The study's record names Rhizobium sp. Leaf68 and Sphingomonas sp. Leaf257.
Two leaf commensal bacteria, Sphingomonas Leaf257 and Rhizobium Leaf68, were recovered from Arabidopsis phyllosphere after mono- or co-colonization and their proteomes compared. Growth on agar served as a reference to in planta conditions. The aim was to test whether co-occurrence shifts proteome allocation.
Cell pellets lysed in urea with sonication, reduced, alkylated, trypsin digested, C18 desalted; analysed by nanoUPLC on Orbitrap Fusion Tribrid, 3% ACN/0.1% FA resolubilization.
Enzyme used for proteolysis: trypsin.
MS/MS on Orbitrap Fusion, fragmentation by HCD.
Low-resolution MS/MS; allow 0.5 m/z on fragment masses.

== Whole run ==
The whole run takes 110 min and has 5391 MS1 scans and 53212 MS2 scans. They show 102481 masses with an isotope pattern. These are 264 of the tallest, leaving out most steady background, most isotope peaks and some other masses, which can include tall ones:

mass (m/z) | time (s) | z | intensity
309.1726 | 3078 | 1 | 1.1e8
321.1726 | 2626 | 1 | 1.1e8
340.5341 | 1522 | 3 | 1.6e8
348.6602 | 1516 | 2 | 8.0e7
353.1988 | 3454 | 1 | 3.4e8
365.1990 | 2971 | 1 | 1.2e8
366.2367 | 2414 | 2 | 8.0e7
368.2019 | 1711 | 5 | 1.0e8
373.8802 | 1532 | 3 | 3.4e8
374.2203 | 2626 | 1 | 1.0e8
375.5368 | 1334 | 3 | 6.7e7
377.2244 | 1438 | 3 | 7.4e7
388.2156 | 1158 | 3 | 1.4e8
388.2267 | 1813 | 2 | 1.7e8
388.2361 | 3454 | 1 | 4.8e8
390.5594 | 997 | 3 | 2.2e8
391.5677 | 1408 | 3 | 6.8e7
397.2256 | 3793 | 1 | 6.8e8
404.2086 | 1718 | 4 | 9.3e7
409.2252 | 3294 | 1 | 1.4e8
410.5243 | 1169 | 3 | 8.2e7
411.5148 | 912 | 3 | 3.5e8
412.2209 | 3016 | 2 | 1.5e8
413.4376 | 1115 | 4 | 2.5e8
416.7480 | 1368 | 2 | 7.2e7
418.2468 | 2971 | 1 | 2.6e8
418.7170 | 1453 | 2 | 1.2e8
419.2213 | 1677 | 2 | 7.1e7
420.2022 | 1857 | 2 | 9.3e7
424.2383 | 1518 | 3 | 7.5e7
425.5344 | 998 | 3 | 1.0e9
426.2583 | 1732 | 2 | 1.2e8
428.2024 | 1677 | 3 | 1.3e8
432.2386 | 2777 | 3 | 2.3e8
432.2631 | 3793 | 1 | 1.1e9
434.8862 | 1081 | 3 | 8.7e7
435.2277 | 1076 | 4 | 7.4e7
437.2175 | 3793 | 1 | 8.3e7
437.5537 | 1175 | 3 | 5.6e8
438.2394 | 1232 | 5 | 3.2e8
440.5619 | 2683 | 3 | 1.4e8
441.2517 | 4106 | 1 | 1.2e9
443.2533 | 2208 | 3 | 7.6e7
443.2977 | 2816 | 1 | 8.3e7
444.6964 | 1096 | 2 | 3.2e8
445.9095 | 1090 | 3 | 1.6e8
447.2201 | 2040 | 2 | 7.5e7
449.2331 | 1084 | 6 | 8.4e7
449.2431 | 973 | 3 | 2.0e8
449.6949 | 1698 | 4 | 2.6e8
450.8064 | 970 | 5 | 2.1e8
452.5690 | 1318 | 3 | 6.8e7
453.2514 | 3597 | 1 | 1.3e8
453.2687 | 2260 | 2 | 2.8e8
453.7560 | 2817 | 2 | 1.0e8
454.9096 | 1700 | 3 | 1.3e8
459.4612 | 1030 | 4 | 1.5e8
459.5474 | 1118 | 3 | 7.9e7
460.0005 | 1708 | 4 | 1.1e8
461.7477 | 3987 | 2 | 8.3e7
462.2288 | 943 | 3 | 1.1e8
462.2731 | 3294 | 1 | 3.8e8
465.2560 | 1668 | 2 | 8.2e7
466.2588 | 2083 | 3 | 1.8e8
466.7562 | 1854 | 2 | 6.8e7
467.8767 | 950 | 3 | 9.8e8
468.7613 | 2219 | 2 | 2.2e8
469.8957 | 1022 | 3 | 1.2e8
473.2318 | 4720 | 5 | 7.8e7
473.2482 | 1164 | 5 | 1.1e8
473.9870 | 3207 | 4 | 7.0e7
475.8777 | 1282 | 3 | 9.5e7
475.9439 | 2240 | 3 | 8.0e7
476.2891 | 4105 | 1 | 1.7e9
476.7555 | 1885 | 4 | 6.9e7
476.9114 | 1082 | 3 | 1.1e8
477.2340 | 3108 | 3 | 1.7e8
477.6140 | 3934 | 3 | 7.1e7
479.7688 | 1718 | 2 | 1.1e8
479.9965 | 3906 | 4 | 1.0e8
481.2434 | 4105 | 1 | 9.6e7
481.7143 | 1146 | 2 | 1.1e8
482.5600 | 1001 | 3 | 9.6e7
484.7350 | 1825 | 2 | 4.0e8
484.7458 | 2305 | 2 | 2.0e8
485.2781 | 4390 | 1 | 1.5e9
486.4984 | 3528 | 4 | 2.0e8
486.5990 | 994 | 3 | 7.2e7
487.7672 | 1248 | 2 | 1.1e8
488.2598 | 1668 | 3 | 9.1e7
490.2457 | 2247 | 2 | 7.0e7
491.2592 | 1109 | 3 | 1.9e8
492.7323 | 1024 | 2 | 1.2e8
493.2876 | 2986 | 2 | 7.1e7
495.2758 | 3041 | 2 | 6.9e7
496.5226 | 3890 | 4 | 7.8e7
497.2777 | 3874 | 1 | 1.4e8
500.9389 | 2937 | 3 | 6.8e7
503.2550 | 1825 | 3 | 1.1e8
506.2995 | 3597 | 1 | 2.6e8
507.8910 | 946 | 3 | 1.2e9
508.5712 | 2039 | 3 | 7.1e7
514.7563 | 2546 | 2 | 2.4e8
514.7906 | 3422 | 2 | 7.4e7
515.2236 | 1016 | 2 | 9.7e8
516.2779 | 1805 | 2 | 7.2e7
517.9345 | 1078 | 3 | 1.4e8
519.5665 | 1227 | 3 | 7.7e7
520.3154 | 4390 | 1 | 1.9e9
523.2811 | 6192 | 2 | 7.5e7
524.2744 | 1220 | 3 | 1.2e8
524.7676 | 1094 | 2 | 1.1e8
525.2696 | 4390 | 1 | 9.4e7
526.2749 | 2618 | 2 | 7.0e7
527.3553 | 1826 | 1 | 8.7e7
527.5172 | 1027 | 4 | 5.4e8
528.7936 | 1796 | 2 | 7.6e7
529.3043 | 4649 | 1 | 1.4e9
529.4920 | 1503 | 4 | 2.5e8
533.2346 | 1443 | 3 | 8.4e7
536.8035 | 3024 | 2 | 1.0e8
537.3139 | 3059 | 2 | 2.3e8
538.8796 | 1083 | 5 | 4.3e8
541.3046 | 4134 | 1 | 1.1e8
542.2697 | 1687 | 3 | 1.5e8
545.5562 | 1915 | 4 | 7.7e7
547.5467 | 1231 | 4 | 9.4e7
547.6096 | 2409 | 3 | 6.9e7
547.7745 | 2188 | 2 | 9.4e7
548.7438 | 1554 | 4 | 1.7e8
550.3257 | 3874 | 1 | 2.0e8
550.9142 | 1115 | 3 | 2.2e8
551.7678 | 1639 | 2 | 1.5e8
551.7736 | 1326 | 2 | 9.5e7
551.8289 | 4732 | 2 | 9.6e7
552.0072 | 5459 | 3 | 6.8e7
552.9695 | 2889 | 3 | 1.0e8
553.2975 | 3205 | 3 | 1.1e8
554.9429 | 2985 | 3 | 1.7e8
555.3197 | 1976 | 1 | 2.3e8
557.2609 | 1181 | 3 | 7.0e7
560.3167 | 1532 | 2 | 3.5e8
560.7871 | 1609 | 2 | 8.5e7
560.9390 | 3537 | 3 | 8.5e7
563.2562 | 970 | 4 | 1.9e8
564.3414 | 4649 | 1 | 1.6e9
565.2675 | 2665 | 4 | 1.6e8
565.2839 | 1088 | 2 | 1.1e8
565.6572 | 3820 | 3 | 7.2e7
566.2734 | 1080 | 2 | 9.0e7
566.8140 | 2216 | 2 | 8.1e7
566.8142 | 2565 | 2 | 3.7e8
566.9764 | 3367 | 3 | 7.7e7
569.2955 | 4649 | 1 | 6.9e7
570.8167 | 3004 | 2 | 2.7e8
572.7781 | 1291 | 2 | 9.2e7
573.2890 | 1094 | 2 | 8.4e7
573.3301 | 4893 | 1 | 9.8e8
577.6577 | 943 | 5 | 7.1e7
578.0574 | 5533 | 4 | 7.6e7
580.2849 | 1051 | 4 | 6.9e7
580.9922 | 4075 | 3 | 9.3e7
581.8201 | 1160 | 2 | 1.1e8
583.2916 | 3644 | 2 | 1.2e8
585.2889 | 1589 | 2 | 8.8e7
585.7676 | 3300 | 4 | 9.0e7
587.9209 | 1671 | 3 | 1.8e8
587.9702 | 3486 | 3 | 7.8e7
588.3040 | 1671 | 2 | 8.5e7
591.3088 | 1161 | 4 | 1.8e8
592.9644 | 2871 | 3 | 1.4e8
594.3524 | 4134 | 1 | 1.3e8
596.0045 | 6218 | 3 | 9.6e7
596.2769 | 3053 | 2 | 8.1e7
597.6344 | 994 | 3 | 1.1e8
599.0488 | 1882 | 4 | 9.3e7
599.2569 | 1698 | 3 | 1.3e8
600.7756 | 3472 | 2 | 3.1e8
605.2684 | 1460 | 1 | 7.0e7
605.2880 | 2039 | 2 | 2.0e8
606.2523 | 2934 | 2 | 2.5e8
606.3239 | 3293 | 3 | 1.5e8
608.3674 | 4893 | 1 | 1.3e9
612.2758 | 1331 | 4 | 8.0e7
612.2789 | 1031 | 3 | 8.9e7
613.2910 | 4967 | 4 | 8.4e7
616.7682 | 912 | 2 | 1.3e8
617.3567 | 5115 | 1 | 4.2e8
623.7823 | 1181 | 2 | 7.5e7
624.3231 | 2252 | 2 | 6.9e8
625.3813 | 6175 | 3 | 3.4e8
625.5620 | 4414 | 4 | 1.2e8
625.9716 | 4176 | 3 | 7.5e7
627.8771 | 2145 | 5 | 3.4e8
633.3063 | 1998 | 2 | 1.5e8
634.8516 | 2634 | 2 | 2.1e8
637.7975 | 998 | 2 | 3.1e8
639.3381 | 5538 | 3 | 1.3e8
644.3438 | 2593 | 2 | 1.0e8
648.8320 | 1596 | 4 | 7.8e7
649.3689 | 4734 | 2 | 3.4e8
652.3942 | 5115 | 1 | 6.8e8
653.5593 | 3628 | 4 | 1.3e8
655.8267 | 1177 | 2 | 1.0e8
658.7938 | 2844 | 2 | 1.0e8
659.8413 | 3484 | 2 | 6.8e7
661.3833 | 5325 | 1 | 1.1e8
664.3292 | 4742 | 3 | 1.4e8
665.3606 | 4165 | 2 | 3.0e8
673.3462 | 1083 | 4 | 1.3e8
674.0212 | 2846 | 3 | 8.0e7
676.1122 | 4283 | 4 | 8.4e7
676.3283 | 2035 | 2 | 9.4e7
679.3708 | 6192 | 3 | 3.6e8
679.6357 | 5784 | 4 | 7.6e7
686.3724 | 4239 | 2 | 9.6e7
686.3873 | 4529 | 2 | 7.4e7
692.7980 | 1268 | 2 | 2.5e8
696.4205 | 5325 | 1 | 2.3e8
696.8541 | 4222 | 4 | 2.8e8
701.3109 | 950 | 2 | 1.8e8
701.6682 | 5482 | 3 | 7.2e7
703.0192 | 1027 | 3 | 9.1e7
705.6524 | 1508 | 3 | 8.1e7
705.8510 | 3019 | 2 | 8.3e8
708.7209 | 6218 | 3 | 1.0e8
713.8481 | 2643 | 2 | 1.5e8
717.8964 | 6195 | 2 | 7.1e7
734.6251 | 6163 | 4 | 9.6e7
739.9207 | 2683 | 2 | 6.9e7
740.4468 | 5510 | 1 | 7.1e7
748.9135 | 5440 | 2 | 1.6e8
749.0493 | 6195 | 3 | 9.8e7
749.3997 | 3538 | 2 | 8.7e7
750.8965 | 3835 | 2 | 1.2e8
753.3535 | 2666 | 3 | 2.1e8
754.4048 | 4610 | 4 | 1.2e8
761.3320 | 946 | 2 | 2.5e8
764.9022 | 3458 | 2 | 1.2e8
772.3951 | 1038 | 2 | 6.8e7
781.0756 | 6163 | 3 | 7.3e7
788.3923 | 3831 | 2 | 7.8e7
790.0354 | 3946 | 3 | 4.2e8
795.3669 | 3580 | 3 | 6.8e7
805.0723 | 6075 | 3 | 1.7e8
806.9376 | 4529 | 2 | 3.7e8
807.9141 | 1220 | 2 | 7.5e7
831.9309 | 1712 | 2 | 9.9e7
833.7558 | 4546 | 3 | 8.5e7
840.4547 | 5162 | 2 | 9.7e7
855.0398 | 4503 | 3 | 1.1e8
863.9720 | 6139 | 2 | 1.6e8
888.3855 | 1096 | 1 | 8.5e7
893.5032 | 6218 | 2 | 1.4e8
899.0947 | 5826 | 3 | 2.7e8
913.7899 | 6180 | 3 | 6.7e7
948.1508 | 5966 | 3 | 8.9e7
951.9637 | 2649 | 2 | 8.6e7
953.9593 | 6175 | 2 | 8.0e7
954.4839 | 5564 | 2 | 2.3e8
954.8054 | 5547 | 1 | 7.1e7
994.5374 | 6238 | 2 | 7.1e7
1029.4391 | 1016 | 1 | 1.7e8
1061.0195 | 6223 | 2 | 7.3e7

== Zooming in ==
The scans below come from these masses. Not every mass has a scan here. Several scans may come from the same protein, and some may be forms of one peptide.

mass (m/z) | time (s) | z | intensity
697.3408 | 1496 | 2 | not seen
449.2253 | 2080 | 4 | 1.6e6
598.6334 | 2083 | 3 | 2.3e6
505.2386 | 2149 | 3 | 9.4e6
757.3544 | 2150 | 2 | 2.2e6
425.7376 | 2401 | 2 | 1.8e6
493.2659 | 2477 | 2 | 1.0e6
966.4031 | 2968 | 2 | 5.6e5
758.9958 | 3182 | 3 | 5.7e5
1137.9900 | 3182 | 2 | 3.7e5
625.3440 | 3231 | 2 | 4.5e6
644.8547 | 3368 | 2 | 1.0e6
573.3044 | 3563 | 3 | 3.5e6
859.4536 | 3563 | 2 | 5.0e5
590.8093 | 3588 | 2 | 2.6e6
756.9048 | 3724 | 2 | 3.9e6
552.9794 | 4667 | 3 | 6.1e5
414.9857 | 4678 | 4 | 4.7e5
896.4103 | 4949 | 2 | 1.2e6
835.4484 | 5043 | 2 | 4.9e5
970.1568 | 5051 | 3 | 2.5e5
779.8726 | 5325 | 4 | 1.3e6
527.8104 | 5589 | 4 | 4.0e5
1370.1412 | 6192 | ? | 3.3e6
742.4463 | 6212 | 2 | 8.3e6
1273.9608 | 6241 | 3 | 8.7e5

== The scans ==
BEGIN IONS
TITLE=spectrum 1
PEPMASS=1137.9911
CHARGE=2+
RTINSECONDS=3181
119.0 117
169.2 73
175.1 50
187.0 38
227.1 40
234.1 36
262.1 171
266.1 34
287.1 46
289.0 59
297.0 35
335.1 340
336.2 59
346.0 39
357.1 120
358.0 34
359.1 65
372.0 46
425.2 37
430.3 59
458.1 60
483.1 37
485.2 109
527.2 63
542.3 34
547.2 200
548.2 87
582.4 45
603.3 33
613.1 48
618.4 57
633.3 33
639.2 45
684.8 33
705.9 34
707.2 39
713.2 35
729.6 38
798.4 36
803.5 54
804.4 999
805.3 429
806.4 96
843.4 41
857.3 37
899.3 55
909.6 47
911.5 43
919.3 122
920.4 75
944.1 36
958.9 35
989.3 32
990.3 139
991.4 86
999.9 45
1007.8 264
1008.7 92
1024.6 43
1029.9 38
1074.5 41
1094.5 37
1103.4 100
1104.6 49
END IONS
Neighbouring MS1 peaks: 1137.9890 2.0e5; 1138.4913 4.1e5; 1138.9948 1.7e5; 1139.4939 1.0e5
Putative peptide: TC[+57.0215]PVC[+57.0215]QGAGQIIADPC[+57.0215]PDC[+57.0215]R
ID confidence: high
Next best: nothing close
Labelled peaks: 175.1 (y1), 234.1 (a2), 262.1 (b2), 335.1 (y2), 359.1 (b3), 430.3 (a4), 458.1 (b4), 547.2 (y4), 548.2 (y4 isotope), 707.2 (y5), 804.4 (y6), 805.3 (y6 isotope), 857.3 (b8-NH3), 919.3 (y7), 920.4 (y7 isotope), 958.9 (y17++), 990.3 (y8), 991.4 (y8 isotope), 1007.8 (y18++), 1103.4 (y9), 1104.6 (y9 isotope)

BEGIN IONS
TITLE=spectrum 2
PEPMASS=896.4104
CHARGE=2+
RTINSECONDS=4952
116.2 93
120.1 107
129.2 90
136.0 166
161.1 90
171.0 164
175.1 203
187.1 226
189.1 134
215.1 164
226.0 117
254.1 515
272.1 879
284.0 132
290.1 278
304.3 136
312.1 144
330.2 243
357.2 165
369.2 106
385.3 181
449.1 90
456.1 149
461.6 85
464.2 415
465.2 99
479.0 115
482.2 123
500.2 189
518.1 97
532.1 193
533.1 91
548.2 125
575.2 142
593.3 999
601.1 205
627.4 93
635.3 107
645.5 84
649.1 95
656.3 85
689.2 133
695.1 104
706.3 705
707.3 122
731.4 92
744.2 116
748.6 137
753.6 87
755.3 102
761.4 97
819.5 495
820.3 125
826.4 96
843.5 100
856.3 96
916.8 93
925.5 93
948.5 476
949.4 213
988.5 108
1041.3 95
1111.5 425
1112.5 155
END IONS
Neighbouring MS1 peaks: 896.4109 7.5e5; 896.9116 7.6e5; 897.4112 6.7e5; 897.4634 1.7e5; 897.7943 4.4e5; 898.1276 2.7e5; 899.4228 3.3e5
Putative peptide: STTIDYYELLEC[+57.0215]ER
ID confidence: high
Next best: nothing close
Labelled peaks: 136.0 (imm. Y), 161.1 (a2), 175.1 (y1), 189.1 (b2), 272.1 (b3-H2O), 290.1 (b3), 304.3 (y2), 385.3 (b4-H2O), 464.2 (y3), 465.2 (y3 isotope), 500.2 (b5-H2O), 518.1 (b5), 575.2 (y4-H2O), 593.3 (y4), 706.3 (y5), 707.3 (y5 isotope), 819.5 (y6), 820.3 (y6 isotope), 826.4 (b7-H2O), 948.5 (y7), 949.4 (y7 isotope), 1111.5 (y8), 1112.5 (y8 isotope)

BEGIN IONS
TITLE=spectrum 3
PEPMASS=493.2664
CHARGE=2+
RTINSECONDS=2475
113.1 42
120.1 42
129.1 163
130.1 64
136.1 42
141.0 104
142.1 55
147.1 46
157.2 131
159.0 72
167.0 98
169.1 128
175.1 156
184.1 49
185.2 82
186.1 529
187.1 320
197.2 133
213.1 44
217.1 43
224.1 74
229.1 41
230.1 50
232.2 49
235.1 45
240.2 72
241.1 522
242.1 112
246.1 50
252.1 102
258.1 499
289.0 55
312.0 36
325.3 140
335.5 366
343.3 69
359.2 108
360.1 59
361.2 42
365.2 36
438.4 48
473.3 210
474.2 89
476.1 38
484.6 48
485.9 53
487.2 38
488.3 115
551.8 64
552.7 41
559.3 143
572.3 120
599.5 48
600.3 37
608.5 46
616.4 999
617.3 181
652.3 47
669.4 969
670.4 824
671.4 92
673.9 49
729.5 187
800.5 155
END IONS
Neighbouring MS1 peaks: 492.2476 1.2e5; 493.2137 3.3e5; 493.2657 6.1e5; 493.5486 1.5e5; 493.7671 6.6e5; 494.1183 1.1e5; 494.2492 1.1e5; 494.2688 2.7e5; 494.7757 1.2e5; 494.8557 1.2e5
Putative peptide: GAGMPVLQGR
ID confidence: high
Next best: nothing close
Labelled peaks: 129.1 (b2), 157.2 (y1-H2O), 169.1 (b3-NH3), 175.1 (y1), 186.1 (b3), 232.2 (y2), 335.5 (y6++), 343.3 (y3-NH3), 473.3 (y4), 474.2 (y4 isotope), 572.3 (y5), 652.3 (y6-NH3), 669.4 (y6), 800.5 (y7)

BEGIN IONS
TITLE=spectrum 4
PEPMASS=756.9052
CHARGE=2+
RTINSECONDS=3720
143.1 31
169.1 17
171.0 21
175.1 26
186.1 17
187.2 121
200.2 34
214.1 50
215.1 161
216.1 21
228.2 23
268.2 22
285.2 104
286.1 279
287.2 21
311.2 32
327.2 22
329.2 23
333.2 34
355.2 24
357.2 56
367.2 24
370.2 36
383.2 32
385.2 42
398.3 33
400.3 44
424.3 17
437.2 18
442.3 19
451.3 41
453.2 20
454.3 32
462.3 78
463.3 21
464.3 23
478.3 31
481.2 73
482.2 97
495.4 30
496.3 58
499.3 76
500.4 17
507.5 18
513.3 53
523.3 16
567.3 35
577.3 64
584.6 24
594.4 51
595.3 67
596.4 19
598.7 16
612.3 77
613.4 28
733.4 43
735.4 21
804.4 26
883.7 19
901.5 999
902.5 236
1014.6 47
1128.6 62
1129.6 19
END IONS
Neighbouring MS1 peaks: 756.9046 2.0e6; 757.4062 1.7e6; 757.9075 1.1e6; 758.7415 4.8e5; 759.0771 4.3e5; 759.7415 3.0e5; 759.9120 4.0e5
Putative peptide: TLAVNIPAGVDEGTR
ID confidence: high
Next best: nothing close
Labelled peaks: 175.1 (y1), 187.2 (a2), 215.1 (b2), 268.2 (b3-H2O), 286.1 (b3), 333.2 (y3), 385.2 (b4), 451.3 (y9++), 462.3 (y4), 463.3 (y4 isotope), 481.2 (b5-H2O), 482.2 (b5-NH3), 499.3 (b5), 500.4 (b5 isotope), 577.3 (y5), 594.4 (b6-H2O), 595.3 (b6-NH3), 596.4 (b6-NH3 isotope), 612.3 (b6), 613.4 (b6 isotope), 733.4 (y7), 804.4 (y8), 901.5 (y9), 902.5 (y9 isotope), 1014.6 (y10), 1128.6 (y11), 1129.6 (y11 isotope)

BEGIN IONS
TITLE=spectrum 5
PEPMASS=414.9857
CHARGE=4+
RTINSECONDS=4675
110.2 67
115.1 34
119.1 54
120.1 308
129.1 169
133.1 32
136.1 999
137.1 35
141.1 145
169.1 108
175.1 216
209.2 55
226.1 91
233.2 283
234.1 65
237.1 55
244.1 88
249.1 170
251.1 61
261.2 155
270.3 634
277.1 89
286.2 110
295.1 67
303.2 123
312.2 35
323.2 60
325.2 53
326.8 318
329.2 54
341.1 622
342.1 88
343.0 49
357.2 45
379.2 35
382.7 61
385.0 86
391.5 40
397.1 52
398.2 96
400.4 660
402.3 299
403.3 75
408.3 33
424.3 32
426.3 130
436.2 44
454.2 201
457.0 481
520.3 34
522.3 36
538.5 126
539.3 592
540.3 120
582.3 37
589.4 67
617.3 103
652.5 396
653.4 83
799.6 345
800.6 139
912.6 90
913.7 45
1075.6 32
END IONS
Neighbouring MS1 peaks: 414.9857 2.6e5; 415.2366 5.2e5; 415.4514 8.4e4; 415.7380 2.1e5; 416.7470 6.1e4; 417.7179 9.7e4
Putative peptide: GAPAGDLYIFLHVKR
ID confidence: high
Next best: nothing close
Labelled peaks: 110.2 (imm. H), 120.1 (imm. F), 129.1 (b2), 136.1 (imm. Y), 175.1 (y1), 226.1 (b3), 270.3 (y4++), 286.2 (y2-NH3), 303.2 (y2), 326.8 (y5++), 400.4 (y6++), 402.3 (y3), 403.3 (y3 isotope), 457.0 (y7++), 522.3 (y4-NH3), 538.5 (y8++), 539.3 (y4), 540.3 (y4 isotope), 582.3 (b7), 652.5 (y5), 653.4 (y5 isotope), 799.6 (y6), 912.6 (y7), 913.7 (y7 isotope), 1075.6 (y8)

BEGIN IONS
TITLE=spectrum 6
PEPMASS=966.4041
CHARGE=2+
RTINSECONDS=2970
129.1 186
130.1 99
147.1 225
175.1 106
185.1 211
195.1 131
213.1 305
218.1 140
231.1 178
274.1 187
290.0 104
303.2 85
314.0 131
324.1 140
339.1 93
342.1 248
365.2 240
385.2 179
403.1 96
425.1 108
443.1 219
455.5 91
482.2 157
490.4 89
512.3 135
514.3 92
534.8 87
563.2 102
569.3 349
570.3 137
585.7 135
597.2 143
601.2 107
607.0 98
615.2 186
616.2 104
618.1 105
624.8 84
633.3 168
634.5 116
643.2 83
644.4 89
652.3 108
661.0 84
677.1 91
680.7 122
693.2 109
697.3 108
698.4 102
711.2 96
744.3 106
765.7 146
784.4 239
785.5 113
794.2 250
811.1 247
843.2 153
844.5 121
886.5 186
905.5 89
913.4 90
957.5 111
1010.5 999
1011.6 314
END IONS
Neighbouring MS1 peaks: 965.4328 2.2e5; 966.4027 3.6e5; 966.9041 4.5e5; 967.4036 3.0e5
Putative peptide: ETETGDEC[+57.0215]PESQGFFAK
ID confidence: high
Next best: nothing close
Labelled peaks: 129.1 (y1-H2O), 147.1 (y1), 213.1 (b2-H2O), 218.1 (y2), 231.1 (b2), 342.1 (b3-H2O), 365.2 (y3), 443.1 (b4-H2O), 512.3 (y4), 569.3 (y5), 570.3 (y5 isotope), 615.2 (b6-H2O), 633.3 (b6), 697.3 (y6), 744.3 (b7-H2O), 784.4 (y7), 785.5 (y7 isotope), 913.4 (y8), 957.5 (precursor-H2O++), 1010.5 (y9), 1011.6 (y9 isotope)

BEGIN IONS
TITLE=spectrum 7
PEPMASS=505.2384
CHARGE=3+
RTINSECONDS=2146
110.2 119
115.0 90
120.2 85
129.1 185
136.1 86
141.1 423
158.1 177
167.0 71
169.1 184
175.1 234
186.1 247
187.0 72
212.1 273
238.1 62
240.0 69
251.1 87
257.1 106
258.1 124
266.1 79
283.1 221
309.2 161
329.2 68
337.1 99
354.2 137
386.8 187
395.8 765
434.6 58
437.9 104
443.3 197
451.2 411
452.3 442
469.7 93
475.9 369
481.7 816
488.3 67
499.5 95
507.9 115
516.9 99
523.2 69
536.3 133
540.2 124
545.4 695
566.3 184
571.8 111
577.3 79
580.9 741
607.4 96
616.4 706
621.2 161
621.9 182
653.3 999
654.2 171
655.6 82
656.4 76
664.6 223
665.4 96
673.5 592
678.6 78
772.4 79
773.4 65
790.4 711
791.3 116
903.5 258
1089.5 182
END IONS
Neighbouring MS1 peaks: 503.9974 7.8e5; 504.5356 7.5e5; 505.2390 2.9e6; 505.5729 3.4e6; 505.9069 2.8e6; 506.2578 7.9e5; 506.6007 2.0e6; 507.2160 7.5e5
Putative peptide: APNAAGEIHSDFER
ID confidence: high
Next best: nothing close
Labelled peaks: 110.2 (imm. H), 120.2 (imm. F), 141.1 (a2), 158.1 (y1-NH3), 169.1 (b2), 175.1 (y1), 266.1 (b3-NH3), 283.1 (b3), 337.1 (b4-NH3), 354.2 (b4), 395.8 (y6++), 443.3 (y7-H2O++ or y12-H2O+++), 451.2 (y3), 452.3 (y7++), 481.7 (y13+++), 499.5 (precursor-H2O+++), 507.9 (y8-H2O++), 516.9 (y8++), 523.2 (b11-H2O++), 536.3 (y9-H2O++), 545.4 (y9++), 566.3 (y4), 571.8 (y10-H2O++), 580.9 (y10++), 607.4 (y11-H2O++), 616.4 (y11++), 653.3 (y5), 654.2 (y5 isotope), 673.5 (y12++), 772.4 (y6-H2O), 790.4 (y6), 791.3 (y6 isotope), 903.5 (y7), 1089.5 (y9)

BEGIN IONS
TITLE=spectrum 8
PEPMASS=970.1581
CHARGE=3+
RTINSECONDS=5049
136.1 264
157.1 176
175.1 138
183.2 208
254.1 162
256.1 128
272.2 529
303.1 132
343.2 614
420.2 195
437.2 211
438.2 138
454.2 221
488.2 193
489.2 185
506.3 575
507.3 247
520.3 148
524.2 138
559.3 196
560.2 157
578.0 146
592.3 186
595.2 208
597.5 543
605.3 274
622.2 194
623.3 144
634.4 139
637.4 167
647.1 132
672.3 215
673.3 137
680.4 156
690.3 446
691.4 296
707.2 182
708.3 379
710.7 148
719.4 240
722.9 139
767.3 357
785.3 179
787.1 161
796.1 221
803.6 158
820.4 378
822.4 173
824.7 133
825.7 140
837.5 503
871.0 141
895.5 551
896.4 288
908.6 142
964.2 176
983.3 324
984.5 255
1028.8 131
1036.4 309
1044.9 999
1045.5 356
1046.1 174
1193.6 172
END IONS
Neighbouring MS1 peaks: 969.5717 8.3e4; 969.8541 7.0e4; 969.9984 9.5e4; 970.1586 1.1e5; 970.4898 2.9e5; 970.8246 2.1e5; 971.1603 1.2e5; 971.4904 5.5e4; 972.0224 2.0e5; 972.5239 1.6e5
Putative peptide: AISTDGYIPGTSVGPNNAPLYTNVYAPR
ID confidence: high
Next best: nothing close
Labelled peaks: 136.1 (imm. Y), 157.1 (a2 or y1-H2O), 175.1 (y1), 272.2 (y2 or b3), 343.2 (y3), 488.2 (b5 or y4-H2O), 506.3 (y4), 507.3 (y4 isotope), 597.5 (y10++), 605.3 (y5), 690.3 (b7-H2O or y12++), 708.3 (b7), 719.4 (y6), 820.4 (y7), 983.3 (y8), 984.5 (y8 isotope), 1045.5 (b21++), 1193.6 (y10)

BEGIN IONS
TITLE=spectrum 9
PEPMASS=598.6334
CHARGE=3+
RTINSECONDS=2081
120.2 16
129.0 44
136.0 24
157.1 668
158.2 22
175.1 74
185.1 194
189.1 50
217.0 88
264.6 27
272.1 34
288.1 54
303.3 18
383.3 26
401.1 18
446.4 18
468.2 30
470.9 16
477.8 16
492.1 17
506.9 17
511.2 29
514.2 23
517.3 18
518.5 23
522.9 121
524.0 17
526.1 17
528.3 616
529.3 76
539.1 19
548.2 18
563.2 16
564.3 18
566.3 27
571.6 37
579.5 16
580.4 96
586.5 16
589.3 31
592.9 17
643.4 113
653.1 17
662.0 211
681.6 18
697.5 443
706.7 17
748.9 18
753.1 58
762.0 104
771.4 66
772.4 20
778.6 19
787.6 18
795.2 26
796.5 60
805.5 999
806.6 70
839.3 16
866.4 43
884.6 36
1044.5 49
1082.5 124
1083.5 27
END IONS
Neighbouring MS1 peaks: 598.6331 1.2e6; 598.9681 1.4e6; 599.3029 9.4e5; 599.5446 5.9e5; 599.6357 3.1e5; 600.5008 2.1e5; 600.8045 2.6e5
Putative peptide: AISEAYDC[+57.0215]LKDPQKR
ID confidence: high
Next best: nothing close
Labelled peaks: 136.0 (imm. Y), 157.1 (a2 or y1-H2O), 175.1 (y1), 185.1 (b2), 264.6 (y4++), 272.1 (b3), 511.2 (y4-NH3), 522.9 (y8++), 528.3 (y4), 529.3 (y4 isotope), 580.4 (y9++), 643.4 (y5), 662.0 (y10++), 697.5 (y11++), 762.0 (y12++), 771.4 (y6), 772.4 (y6 isotope), 796.5 (y13-H2O++), 805.5 (y13++), 884.6 (y7), 1044.5 (y8)

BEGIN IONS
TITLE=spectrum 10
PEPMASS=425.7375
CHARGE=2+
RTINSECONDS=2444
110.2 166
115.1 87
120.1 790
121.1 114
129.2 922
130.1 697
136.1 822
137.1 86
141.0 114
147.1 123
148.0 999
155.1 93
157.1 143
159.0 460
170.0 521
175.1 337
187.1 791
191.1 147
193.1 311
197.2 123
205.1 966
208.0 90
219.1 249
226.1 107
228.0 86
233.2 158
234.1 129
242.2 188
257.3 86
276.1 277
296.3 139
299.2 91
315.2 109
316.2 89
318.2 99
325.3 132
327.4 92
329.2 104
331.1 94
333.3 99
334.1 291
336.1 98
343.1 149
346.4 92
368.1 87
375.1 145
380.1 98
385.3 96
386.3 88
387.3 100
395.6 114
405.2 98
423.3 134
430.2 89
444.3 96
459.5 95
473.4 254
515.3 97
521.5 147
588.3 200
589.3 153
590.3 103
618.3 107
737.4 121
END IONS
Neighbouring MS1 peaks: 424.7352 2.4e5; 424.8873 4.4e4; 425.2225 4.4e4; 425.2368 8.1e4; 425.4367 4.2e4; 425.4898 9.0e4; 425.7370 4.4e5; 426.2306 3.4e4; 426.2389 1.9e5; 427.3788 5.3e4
Putative peptide: LKSVFAGE
ID confidence: high
Next best: nothing close
Labelled peaks: 120.1 (imm. F), 148.0 (y1), 205.1 (y2), 242.2 (b2), 276.1 (y3), 329.2 (b3), 423.3 (y4), 737.4 (y7)

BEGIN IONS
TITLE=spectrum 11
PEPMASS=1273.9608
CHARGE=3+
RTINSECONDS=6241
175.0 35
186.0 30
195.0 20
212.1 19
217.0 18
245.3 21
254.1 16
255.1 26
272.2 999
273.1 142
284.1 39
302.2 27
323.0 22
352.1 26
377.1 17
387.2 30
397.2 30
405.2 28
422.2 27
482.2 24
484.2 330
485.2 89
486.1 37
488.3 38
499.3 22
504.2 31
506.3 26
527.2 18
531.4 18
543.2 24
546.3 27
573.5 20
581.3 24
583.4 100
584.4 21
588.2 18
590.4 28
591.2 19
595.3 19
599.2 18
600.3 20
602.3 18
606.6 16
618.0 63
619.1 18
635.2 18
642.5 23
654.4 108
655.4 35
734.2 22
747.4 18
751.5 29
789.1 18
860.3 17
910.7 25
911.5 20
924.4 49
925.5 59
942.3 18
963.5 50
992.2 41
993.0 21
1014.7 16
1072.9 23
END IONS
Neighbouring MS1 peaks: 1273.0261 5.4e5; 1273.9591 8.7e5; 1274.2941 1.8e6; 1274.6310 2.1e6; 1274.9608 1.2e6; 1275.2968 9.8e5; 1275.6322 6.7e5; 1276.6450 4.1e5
Putative peptide: STLFNALTETAAAQAANYPFC[+57.0215]TIEPNVGNVAVPDPR
ID confidence: fairly high
Next best: nothing close
Labelled peaks: 175.0 (y1), 255.1 (y2-NH3), 272.2 (y2), 284.1 (b3-H2O), 302.2 (b3), 387.2 (y3), 484.2 (y4), 485.2 (y4 isotope), 546.3 (b5-NH3), 583.4 (y5), 584.4 (y5 isotope), 618.0 (y12++), 654.4 (y6), 655.4 (y6 isotope), 924.4 (y9)

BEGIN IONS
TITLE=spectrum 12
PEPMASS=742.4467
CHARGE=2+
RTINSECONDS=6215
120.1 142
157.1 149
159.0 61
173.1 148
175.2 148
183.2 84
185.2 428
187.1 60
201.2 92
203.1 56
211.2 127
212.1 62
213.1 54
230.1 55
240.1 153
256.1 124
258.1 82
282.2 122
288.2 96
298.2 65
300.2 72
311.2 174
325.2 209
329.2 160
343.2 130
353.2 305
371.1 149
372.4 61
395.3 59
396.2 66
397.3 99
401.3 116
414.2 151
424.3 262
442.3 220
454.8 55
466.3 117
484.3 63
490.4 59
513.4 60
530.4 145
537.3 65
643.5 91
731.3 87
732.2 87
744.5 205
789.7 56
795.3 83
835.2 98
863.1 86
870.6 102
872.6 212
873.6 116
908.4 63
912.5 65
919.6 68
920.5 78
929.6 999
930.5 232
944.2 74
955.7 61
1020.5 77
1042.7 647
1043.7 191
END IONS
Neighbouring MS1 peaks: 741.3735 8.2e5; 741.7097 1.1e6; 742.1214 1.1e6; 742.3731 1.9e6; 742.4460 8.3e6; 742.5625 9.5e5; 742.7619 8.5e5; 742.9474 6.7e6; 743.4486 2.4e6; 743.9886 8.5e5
Putative peptide: IAASVLGQTLELLR
ID confidence: high
Next best: nothing close
Labelled peaks: 157.1 (a2 or y1-H2O), 175.2 (y1), 185.2 (b2), 256.1 (b3), 288.2 (y2), 325.2 (b4-H2O), 343.2 (b4), 401.3 (y3), 414.2 (a5), 424.3 (b5-H2O), 442.3 (b5), 513.4 (y4-NH3), 530.4 (y4), 537.3 (b6-H2O), 643.5 (y5), 744.5 (y6), 872.6 (y7), 873.6 (y7 isotope), 912.5 (y8-NH3), 929.6 (y8), 930.5 (y8 isotope), 1042.7 (y9), 1043.7 (y9 isotope)

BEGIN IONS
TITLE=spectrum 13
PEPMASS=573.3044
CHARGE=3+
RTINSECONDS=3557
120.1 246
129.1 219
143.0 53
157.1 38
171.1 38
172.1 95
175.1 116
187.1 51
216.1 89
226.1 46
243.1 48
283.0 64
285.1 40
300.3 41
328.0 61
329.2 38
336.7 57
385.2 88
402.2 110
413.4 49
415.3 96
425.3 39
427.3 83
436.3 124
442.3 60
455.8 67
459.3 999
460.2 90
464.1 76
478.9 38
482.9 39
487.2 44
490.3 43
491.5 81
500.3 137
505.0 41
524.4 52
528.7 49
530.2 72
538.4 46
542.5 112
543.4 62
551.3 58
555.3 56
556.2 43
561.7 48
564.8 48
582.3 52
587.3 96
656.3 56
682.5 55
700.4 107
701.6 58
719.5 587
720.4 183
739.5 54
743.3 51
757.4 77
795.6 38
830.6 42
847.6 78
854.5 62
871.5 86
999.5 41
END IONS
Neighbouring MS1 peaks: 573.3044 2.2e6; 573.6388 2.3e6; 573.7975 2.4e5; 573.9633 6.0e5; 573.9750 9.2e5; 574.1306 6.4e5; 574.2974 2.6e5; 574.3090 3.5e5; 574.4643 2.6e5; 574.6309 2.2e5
Putative peptide: GASKGEGLGNQFLGNIR
ID confidence: high
Next best: nothing close
Labelled peaks: 120.1 (imm. F), 129.1 (b2), 157.1 (y1-H2O), 175.1 (y1), 216.1 (b3), 385.2 (y3-NH3), 402.2 (y3), 427.3 (b10-H2O++), 436.3 (b10++), 442.3 (y4-NH3), 459.3 (y4), 460.2 (y4 isotope), 491.5 (b11-H2O++), 500.3 (b11++), 530.2 (b6), 587.3 (b7), 700.4 (b8), 719.5 (y6), 720.4 (y6 isotope), 757.4 (b9), 795.6 (y15++), 847.6 (y7), 871.5 (b10), 999.5 (b11)

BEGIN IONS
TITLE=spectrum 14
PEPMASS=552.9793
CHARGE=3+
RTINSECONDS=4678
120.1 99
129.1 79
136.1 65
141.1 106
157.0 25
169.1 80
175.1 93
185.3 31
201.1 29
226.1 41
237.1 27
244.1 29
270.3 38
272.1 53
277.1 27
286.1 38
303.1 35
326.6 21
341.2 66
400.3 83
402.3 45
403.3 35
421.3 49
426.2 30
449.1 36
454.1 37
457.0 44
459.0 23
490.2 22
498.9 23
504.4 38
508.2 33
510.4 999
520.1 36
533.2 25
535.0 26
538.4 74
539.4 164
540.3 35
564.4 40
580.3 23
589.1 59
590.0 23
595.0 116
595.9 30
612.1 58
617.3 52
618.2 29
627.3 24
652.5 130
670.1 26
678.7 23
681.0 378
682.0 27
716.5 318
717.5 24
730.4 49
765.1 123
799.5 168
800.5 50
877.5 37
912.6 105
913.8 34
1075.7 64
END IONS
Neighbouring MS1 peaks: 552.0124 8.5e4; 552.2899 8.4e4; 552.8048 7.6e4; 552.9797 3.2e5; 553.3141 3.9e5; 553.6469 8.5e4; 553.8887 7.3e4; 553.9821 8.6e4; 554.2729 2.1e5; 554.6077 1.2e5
The same neutral mass as scan 5, at another charge and at about the same time. Shared peaks include scan 5's y4++, y5, y6, y6++, y7, y7++, y8 and y8++.
Putative peptide: GAPAGDLYIFLHVKR
ID confidence: high
Next best: nothing close
Labelled peaks: 120.1 (imm. F), 129.1 (b2), 136.1 (imm. Y), 175.1 (y1), 270.3 (y4++), 400.3 (y6++), 402.3 (y3), 457.0 (y7++), 510.4 (y13+++), 538.4 (y8++), 539.4 (y4), 540.3 (y4 isotope), 564.4 (b7-H2O), 595.0 (y9++), 652.5 (y5), 681.0 (y11++), 716.5 (y12++), 765.1 (y13++), 799.5 (y6), 912.6 (y7), 913.8 (y7 isotope), 1075.7 (y8)

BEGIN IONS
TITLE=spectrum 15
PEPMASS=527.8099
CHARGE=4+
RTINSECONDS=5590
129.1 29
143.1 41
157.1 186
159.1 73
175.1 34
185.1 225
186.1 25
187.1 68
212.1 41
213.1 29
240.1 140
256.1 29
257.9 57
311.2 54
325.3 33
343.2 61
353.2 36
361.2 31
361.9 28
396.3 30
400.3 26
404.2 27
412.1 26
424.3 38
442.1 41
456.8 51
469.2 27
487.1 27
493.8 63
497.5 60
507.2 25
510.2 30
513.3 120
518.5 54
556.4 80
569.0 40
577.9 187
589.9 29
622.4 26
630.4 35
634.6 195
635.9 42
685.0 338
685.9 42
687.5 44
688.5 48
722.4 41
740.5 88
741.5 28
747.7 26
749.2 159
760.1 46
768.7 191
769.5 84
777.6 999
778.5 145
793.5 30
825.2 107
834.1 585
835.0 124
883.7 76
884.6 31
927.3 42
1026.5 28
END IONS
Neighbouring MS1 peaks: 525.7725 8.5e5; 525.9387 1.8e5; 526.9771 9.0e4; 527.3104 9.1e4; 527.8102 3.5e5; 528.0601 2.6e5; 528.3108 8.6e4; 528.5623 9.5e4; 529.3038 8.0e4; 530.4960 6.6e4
Compared with scan 12, this peptide measures about 624.33 Da heavier. The peaks in common include scan 12's b2, b3 and y1.
Putative peptide: IAASVLGQTLELLRDGKPAR
ID confidence: high
Next best: nothing close
Labelled peaks: 157.1 (a2 or y1-H2O), 175.1 (y1), 185.1 (b2), 256.1 (b3), 424.3 (b5-H2O), 556.4 (y15+++), 577.9 (y10++), 634.6 (y11++), 685.0 (y12++), 722.4 (b8-H2O), 740.5 (b8), 741.5 (b8 isotope), 749.2 (y13++), 768.7 (y14-H2O++ or y14-NH3++), 777.6 (y14++), 825.2 (y15-H2O++), 834.1 (y15++), 927.3 (y17++)

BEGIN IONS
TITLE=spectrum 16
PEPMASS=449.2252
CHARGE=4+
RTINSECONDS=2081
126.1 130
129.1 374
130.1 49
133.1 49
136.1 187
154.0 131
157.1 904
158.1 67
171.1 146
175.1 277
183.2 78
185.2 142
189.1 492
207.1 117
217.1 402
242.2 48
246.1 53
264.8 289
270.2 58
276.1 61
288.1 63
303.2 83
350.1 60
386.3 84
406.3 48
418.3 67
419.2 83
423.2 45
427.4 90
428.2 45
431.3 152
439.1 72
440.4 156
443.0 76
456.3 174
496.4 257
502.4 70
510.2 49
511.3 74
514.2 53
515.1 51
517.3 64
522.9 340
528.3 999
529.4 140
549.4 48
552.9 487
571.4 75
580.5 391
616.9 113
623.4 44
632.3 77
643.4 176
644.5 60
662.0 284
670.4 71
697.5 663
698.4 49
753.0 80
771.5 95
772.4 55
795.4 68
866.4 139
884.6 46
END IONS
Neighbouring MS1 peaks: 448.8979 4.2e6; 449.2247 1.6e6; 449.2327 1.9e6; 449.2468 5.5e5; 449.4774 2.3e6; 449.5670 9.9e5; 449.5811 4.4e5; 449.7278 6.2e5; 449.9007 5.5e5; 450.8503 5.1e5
The same neutral mass as scan 9, in a different charge state and at about the same time. Recurring here: scan 9's y4++, y5, y6, y7, y8++, y9++, y10++ and y11++.
Putative peptide: AISEAYDC[+57.0215]LKDPQKR
ID confidence: high
Next best: nothing close
Labelled peaks: 136.1 (imm. Y), 157.1 (y1-H2O or a2), 175.1 (y1), 185.2 (b2), 264.8 (y4++), 303.2 (y2), 386.3 (y6++), 431.3 (y3), 443.0 (y7++), 511.3 (y4-NH3), 522.9 (y8++), 528.3 (y4), 529.4 (y4 isotope), 580.5 (y9++), 643.4 (y5), 644.5 (y5 isotope), 662.0 (y10++), 697.5 (y11++), 771.5 (y6), 772.4 (y6 isotope), 884.6 (y7)

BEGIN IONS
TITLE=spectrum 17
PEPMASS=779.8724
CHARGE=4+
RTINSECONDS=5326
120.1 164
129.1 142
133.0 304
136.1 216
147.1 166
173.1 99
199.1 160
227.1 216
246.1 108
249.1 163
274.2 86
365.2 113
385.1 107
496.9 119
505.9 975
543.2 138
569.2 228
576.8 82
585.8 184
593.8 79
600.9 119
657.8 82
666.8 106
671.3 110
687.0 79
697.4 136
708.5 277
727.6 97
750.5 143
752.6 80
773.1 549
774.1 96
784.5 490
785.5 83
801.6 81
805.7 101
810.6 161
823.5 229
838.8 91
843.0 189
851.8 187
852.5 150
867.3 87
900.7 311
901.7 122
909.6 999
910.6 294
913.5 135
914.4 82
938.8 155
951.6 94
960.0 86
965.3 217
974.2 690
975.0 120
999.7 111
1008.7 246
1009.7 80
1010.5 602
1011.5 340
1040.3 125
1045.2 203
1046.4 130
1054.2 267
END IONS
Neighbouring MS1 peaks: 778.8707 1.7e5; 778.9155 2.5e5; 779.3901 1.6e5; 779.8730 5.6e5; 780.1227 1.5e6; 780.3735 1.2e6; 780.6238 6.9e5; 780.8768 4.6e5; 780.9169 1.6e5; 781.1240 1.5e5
Against scan 6, the neutral mass is about 1184.67 Da heavier. Recurring here: scan 6's y1, y3, y5, y6, y7, y8 and y9.
Putative peptide: QRELLELFRETETGDEC[+57.0215]PESQGFFAK
ID confidence: high
Next best: nothing close
Labelled peaks: 120.1 (imm. F), 129.1 (y1-H2O), 147.1 (y1), 365.2 (y3), 505.9 (y9++), 569.2 (y5), 585.8 (y10++), 593.8 (b9++), 697.4 (y6), 773.1 (b12++), 784.5 (y7), 785.5 (y7 isotope), 823.5 (b13++), 851.8 (b14++ or y15++), 900.7 (b15-H2O++), 909.6 (b15++), 913.5 (y8), 914.4 (y8 isotope), 974.2 (b16++), 1010.5 (y9), 1011.5 (y9 isotope), 1054.2 (b17++)

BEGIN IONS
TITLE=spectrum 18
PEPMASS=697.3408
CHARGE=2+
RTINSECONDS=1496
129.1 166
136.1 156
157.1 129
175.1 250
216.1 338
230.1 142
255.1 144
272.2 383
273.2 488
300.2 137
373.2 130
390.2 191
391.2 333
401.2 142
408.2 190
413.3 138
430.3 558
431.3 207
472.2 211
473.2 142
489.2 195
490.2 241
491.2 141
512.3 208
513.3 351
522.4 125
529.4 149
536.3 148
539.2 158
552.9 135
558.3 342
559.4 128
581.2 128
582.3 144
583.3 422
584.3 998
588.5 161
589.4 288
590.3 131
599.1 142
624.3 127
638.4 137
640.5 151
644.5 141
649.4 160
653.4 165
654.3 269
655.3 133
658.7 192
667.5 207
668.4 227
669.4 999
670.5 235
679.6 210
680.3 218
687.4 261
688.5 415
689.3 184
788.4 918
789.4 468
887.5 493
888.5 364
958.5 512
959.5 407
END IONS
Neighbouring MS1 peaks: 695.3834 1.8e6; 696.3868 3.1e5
Putative peptide: TNGYAVTEQPSAR
ID confidence: high
Next best: nothing close
Labelled peaks: 136.1 (imm. Y), 157.1 (y1-H2O), 175.1 (y1), 216.1 (b2), 255.1 (b3-H2O), 273.2 (b3), 408.2 (a4), 413.3 (y4-NH3), 430.3 (y4), 431.3 (y4 isotope), 489.2 (b5-H2O), 490.2 (b5-NH3), 558.3 (y5), 559.4 (y5 isotope), 687.4 (y6), 688.5 (precursor-H2O++), 788.4 (y7), 789.4 (y7 isotope), 887.5 (y8), 958.5 (y9)

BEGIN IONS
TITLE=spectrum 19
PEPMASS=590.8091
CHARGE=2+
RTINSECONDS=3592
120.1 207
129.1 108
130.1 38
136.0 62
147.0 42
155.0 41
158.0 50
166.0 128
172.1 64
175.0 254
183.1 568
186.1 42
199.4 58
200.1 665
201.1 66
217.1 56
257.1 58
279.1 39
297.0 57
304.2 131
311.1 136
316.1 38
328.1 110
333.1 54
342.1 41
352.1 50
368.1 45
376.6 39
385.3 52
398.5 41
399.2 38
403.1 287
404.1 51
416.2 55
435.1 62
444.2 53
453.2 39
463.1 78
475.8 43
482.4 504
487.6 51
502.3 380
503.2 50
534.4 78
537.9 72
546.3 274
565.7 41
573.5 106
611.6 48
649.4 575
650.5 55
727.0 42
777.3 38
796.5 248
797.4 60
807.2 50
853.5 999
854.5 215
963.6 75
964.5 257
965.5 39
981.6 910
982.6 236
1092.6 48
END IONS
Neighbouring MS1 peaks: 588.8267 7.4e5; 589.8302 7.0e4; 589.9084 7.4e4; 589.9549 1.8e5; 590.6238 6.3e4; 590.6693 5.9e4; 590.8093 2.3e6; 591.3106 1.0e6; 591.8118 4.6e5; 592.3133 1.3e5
Putative peptide: AQQGFFVVER
ID confidence: high
Next best: nothing close
Labelled peaks: 120.1 (imm. F), 158.0 (y1-NH3), 172.1 (a2), 175.0 (y1), 183.1 (b2-NH3), 200.1 (b2), 304.2 (y2), 311.1 (b3-NH3), 328.1 (b3), 368.1 (b4-NH3), 403.1 (y3), 404.1 (y3 isotope), 482.4 (y8-H2O++), 502.3 (y4), 503.2 (y4 isotope), 546.3 (y9-H2O++), 649.4 (y5), 650.5 (y5 isotope), 796.5 (y6), 797.4 (y6 isotope), 853.5 (y7), 854.5 (y7 isotope), 963.6 (y8-H2O), 964.5 (y8-NH3), 965.5 (y8-NH3 isotope), 981.6 (y8), 982.6 (y8 isotope), 1092.6 (y9-NH3)

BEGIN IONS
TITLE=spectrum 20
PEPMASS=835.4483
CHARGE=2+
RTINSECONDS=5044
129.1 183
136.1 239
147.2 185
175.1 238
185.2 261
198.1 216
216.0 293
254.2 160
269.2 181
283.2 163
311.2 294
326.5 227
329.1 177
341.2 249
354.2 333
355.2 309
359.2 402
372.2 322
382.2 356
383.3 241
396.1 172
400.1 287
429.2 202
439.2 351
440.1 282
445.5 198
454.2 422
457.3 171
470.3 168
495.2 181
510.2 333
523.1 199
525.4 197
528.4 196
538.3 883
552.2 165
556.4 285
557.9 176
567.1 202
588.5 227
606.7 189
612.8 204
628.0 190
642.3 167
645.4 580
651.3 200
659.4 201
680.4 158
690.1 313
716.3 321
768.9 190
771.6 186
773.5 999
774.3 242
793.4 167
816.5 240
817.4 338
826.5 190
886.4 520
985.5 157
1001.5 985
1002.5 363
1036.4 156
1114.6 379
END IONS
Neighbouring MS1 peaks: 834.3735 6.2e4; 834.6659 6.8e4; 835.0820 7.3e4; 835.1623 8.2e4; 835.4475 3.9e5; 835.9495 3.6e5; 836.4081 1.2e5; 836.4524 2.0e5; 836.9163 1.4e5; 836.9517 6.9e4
Putative peptide: GGTLAGVIDLGAGNDALR
ID confidence: high
Next best: nothing close
Labelled peaks: 175.1 (y1), 198.1 (b3-H2O), 216.0 (b3), 311.2 (b4-H2O), 329.1 (b4), 341.2 (y3-H2O), 359.2 (y3), 372.2 (a5), 382.2 (b5-H2O), 400.1 (b5), 429.2 (a6), 439.2 (b6-H2O), 457.3 (b6), 528.4 (a7), 538.3 (b7-H2O), 556.4 (b7), 557.9 (y11++), 588.5 (y5), 645.4 (y6), 651.3 (b8-H2O), 716.3 (y7), 773.5 (y8), 774.3 (y8 isotope), 826.5 (precursor-H2O++), 886.4 (y9), 1001.5 (y10), 1002.5 (y10 isotope), 1114.6 (y11)

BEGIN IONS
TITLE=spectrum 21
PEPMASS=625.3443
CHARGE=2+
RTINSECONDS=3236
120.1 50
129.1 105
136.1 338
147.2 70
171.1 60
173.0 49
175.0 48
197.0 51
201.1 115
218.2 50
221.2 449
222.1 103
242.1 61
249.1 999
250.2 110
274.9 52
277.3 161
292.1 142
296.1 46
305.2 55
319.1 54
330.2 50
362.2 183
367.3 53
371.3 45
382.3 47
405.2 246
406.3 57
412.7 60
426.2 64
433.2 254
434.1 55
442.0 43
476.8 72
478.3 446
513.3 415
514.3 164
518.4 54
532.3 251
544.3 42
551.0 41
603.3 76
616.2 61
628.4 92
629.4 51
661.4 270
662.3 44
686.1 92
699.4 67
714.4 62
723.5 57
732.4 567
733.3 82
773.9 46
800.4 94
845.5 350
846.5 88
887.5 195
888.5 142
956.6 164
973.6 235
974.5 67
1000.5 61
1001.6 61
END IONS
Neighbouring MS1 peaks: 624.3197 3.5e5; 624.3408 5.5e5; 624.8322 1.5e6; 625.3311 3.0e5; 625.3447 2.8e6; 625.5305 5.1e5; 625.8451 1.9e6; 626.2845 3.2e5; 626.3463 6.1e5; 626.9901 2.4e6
Putative peptide: LYQLAEVAGSAK
ID confidence: high
Next best: nothing close
Labelled peaks: 129.1 (y1-H2O), 136.1 (imm. Y), 147.2 (y1), 201.1 (y2-NH3), 218.2 (y2), 249.1 (a2), 277.3 (b2), 305.2 (y3), 362.2 (y4), 405.2 (b3), 406.3 (b3 isotope), 433.2 (y5), 434.1 (y5 isotope), 478.3 (y10-H2O++), 518.4 (b4), 532.3 (y6), 661.4 (y7), 662.3 (y7 isotope), 714.4 (y8-H2O), 732.4 (y8), 733.3 (y8 isotope), 800.4 (b7-NH3), 845.5 (y9), 846.5 (y9 isotope), 888.5 (b8), 956.6 (y10-NH3), 973.6 (y10), 974.5 (y10 isotope)

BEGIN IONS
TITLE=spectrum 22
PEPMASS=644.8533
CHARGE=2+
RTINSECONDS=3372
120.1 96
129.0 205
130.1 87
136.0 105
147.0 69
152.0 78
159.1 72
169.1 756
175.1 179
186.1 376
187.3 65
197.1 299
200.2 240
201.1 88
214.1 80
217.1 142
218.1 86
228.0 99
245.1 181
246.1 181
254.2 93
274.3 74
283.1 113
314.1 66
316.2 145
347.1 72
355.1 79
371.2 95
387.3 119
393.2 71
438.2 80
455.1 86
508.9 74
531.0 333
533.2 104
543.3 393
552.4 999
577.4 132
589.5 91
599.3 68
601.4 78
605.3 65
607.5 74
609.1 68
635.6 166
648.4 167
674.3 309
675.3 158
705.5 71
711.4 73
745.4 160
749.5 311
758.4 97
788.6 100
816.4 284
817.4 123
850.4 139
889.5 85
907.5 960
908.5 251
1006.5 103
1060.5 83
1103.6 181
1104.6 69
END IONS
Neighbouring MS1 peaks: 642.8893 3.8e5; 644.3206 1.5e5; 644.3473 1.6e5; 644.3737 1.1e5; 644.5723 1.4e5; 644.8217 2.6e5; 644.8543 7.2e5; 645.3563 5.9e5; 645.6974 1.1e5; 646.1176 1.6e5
Putative peptide: GQPVGTTAAIFAR
ID confidence: high
Next best: nothing close
Labelled peaks: 120.1 (imm. F), 169.1 (b2-NH3), 175.1 (y1), 186.1 (b2), 246.1 (y2), 283.1 (b3), 393.2 (y3), 543.3 (y11-H2O++), 552.4 (y11++), 577.4 (y5), 607.5 (y12-H2O++), 648.4 (y6), 749.5 (y7), 850.4 (y8), 889.5 (y9-H2O), 907.5 (y9), 908.5 (y9 isotope), 1006.5 (y10), 1103.6 (y11), 1104.6 (y11 isotope)

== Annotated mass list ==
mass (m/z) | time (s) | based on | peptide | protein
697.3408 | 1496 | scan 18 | TNGYAVTEQPSAR | TonB-dependent receptor (A0A7Y7QYE1)
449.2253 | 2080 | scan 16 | AISEAYDC[+57.0215]LKDPQKR | dnaJ
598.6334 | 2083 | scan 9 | AISEAYDC[+57.0215]LKDPQKR | dnaJ
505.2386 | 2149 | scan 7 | APNAAGEIHSDFER | ychF
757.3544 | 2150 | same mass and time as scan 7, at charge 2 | APNAAGEIHSDFER | ychF
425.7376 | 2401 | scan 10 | LKSVFAGE | dnaJ
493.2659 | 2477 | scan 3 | GAGMPVLQGR | dnaJ
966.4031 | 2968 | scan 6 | ETETGDEC[+57.0215]PESQGFFAK | dnaJ
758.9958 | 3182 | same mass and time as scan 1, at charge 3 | TC[+57.0215]PVC[+57.0215]QGAGQIIADPC[+57.0215]PDC[+57.0215]R | dnaJ
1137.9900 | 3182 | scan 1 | TC[+57.0215]PVC[+57.0215]QGAGQIIADPC[+57.0215]PDC[+57.0215]R | dnaJ
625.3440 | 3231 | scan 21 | LYQLAEVAGSAK | ychF
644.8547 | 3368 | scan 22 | GQPVGTTAAIFAR | TonB-dependent receptor (A0A7Y7QYE1)
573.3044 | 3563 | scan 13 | GASKGEGLGNQFLGNIR | ychF
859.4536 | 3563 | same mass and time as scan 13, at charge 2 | GASKGEGLGNQFLGNIR | ychF
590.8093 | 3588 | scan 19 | AQQGFFVVER | dnaJ
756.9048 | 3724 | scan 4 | TLAVNIPAGVDEGTR | dnaJ
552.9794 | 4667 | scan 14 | GAPAGDLYIFLHVKR | dnaJ
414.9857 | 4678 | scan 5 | GAPAGDLYIFLHVKR | dnaJ
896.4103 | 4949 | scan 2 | STTIDYYELLEC[+57.0215]ER | dnaJ
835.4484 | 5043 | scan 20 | GGTLAGVIDLGAGNDALR | Autotransporter protein (A0A147I275)
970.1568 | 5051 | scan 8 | AISTDGYIPGTSVGPNNAPLYTNVYAPR | TonB-dependent receptor (A0A7Y7QYE1)
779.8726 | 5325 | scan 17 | QRELLELFRETETGDEC[+57.0215]PESQGFFAK | dnaJ
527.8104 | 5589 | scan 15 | IAASVLGQTLELLRDGKPAR | ychF
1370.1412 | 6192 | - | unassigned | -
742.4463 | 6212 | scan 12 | IAASVLGQTLELLR | ychF
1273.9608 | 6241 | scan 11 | STLFNALTETAAAQAANYPFC[+57.0215]TIEPNVGNVAVPDPR | ychF

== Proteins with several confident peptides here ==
- Scans 1, 2, 3, 4, 5, 6, 9, 10, 14, 16, 17 and 19: 10 peptides of Chaperone protein DnaJ (dnaJ, A0ABU5LTZ6, Sphingomonas sanguinis). These scans cover residues 2-15, 50-64, 177-206, 216-230, 243-257, 313-322 and 343-376 of its 376 residues.
- Scans 7, 11, 12, 13, 15 and 21: 6 peptides of Ribosome-binding ATPase YchF (ychF, A0A147IKU5, Sphingomonas sanguinis). These scans cover residues 16-63, 80-96, 161-180 and 304-317 of its 366 residues.
- Scans 8, 18 and 22: 3 peptides of TonB-dependent receptor (HKX05_16860, A0A7Y7QYE1, Sphingomonas sanguinis). These scans cover residues 244-271 and 551-576 of its 942 residues.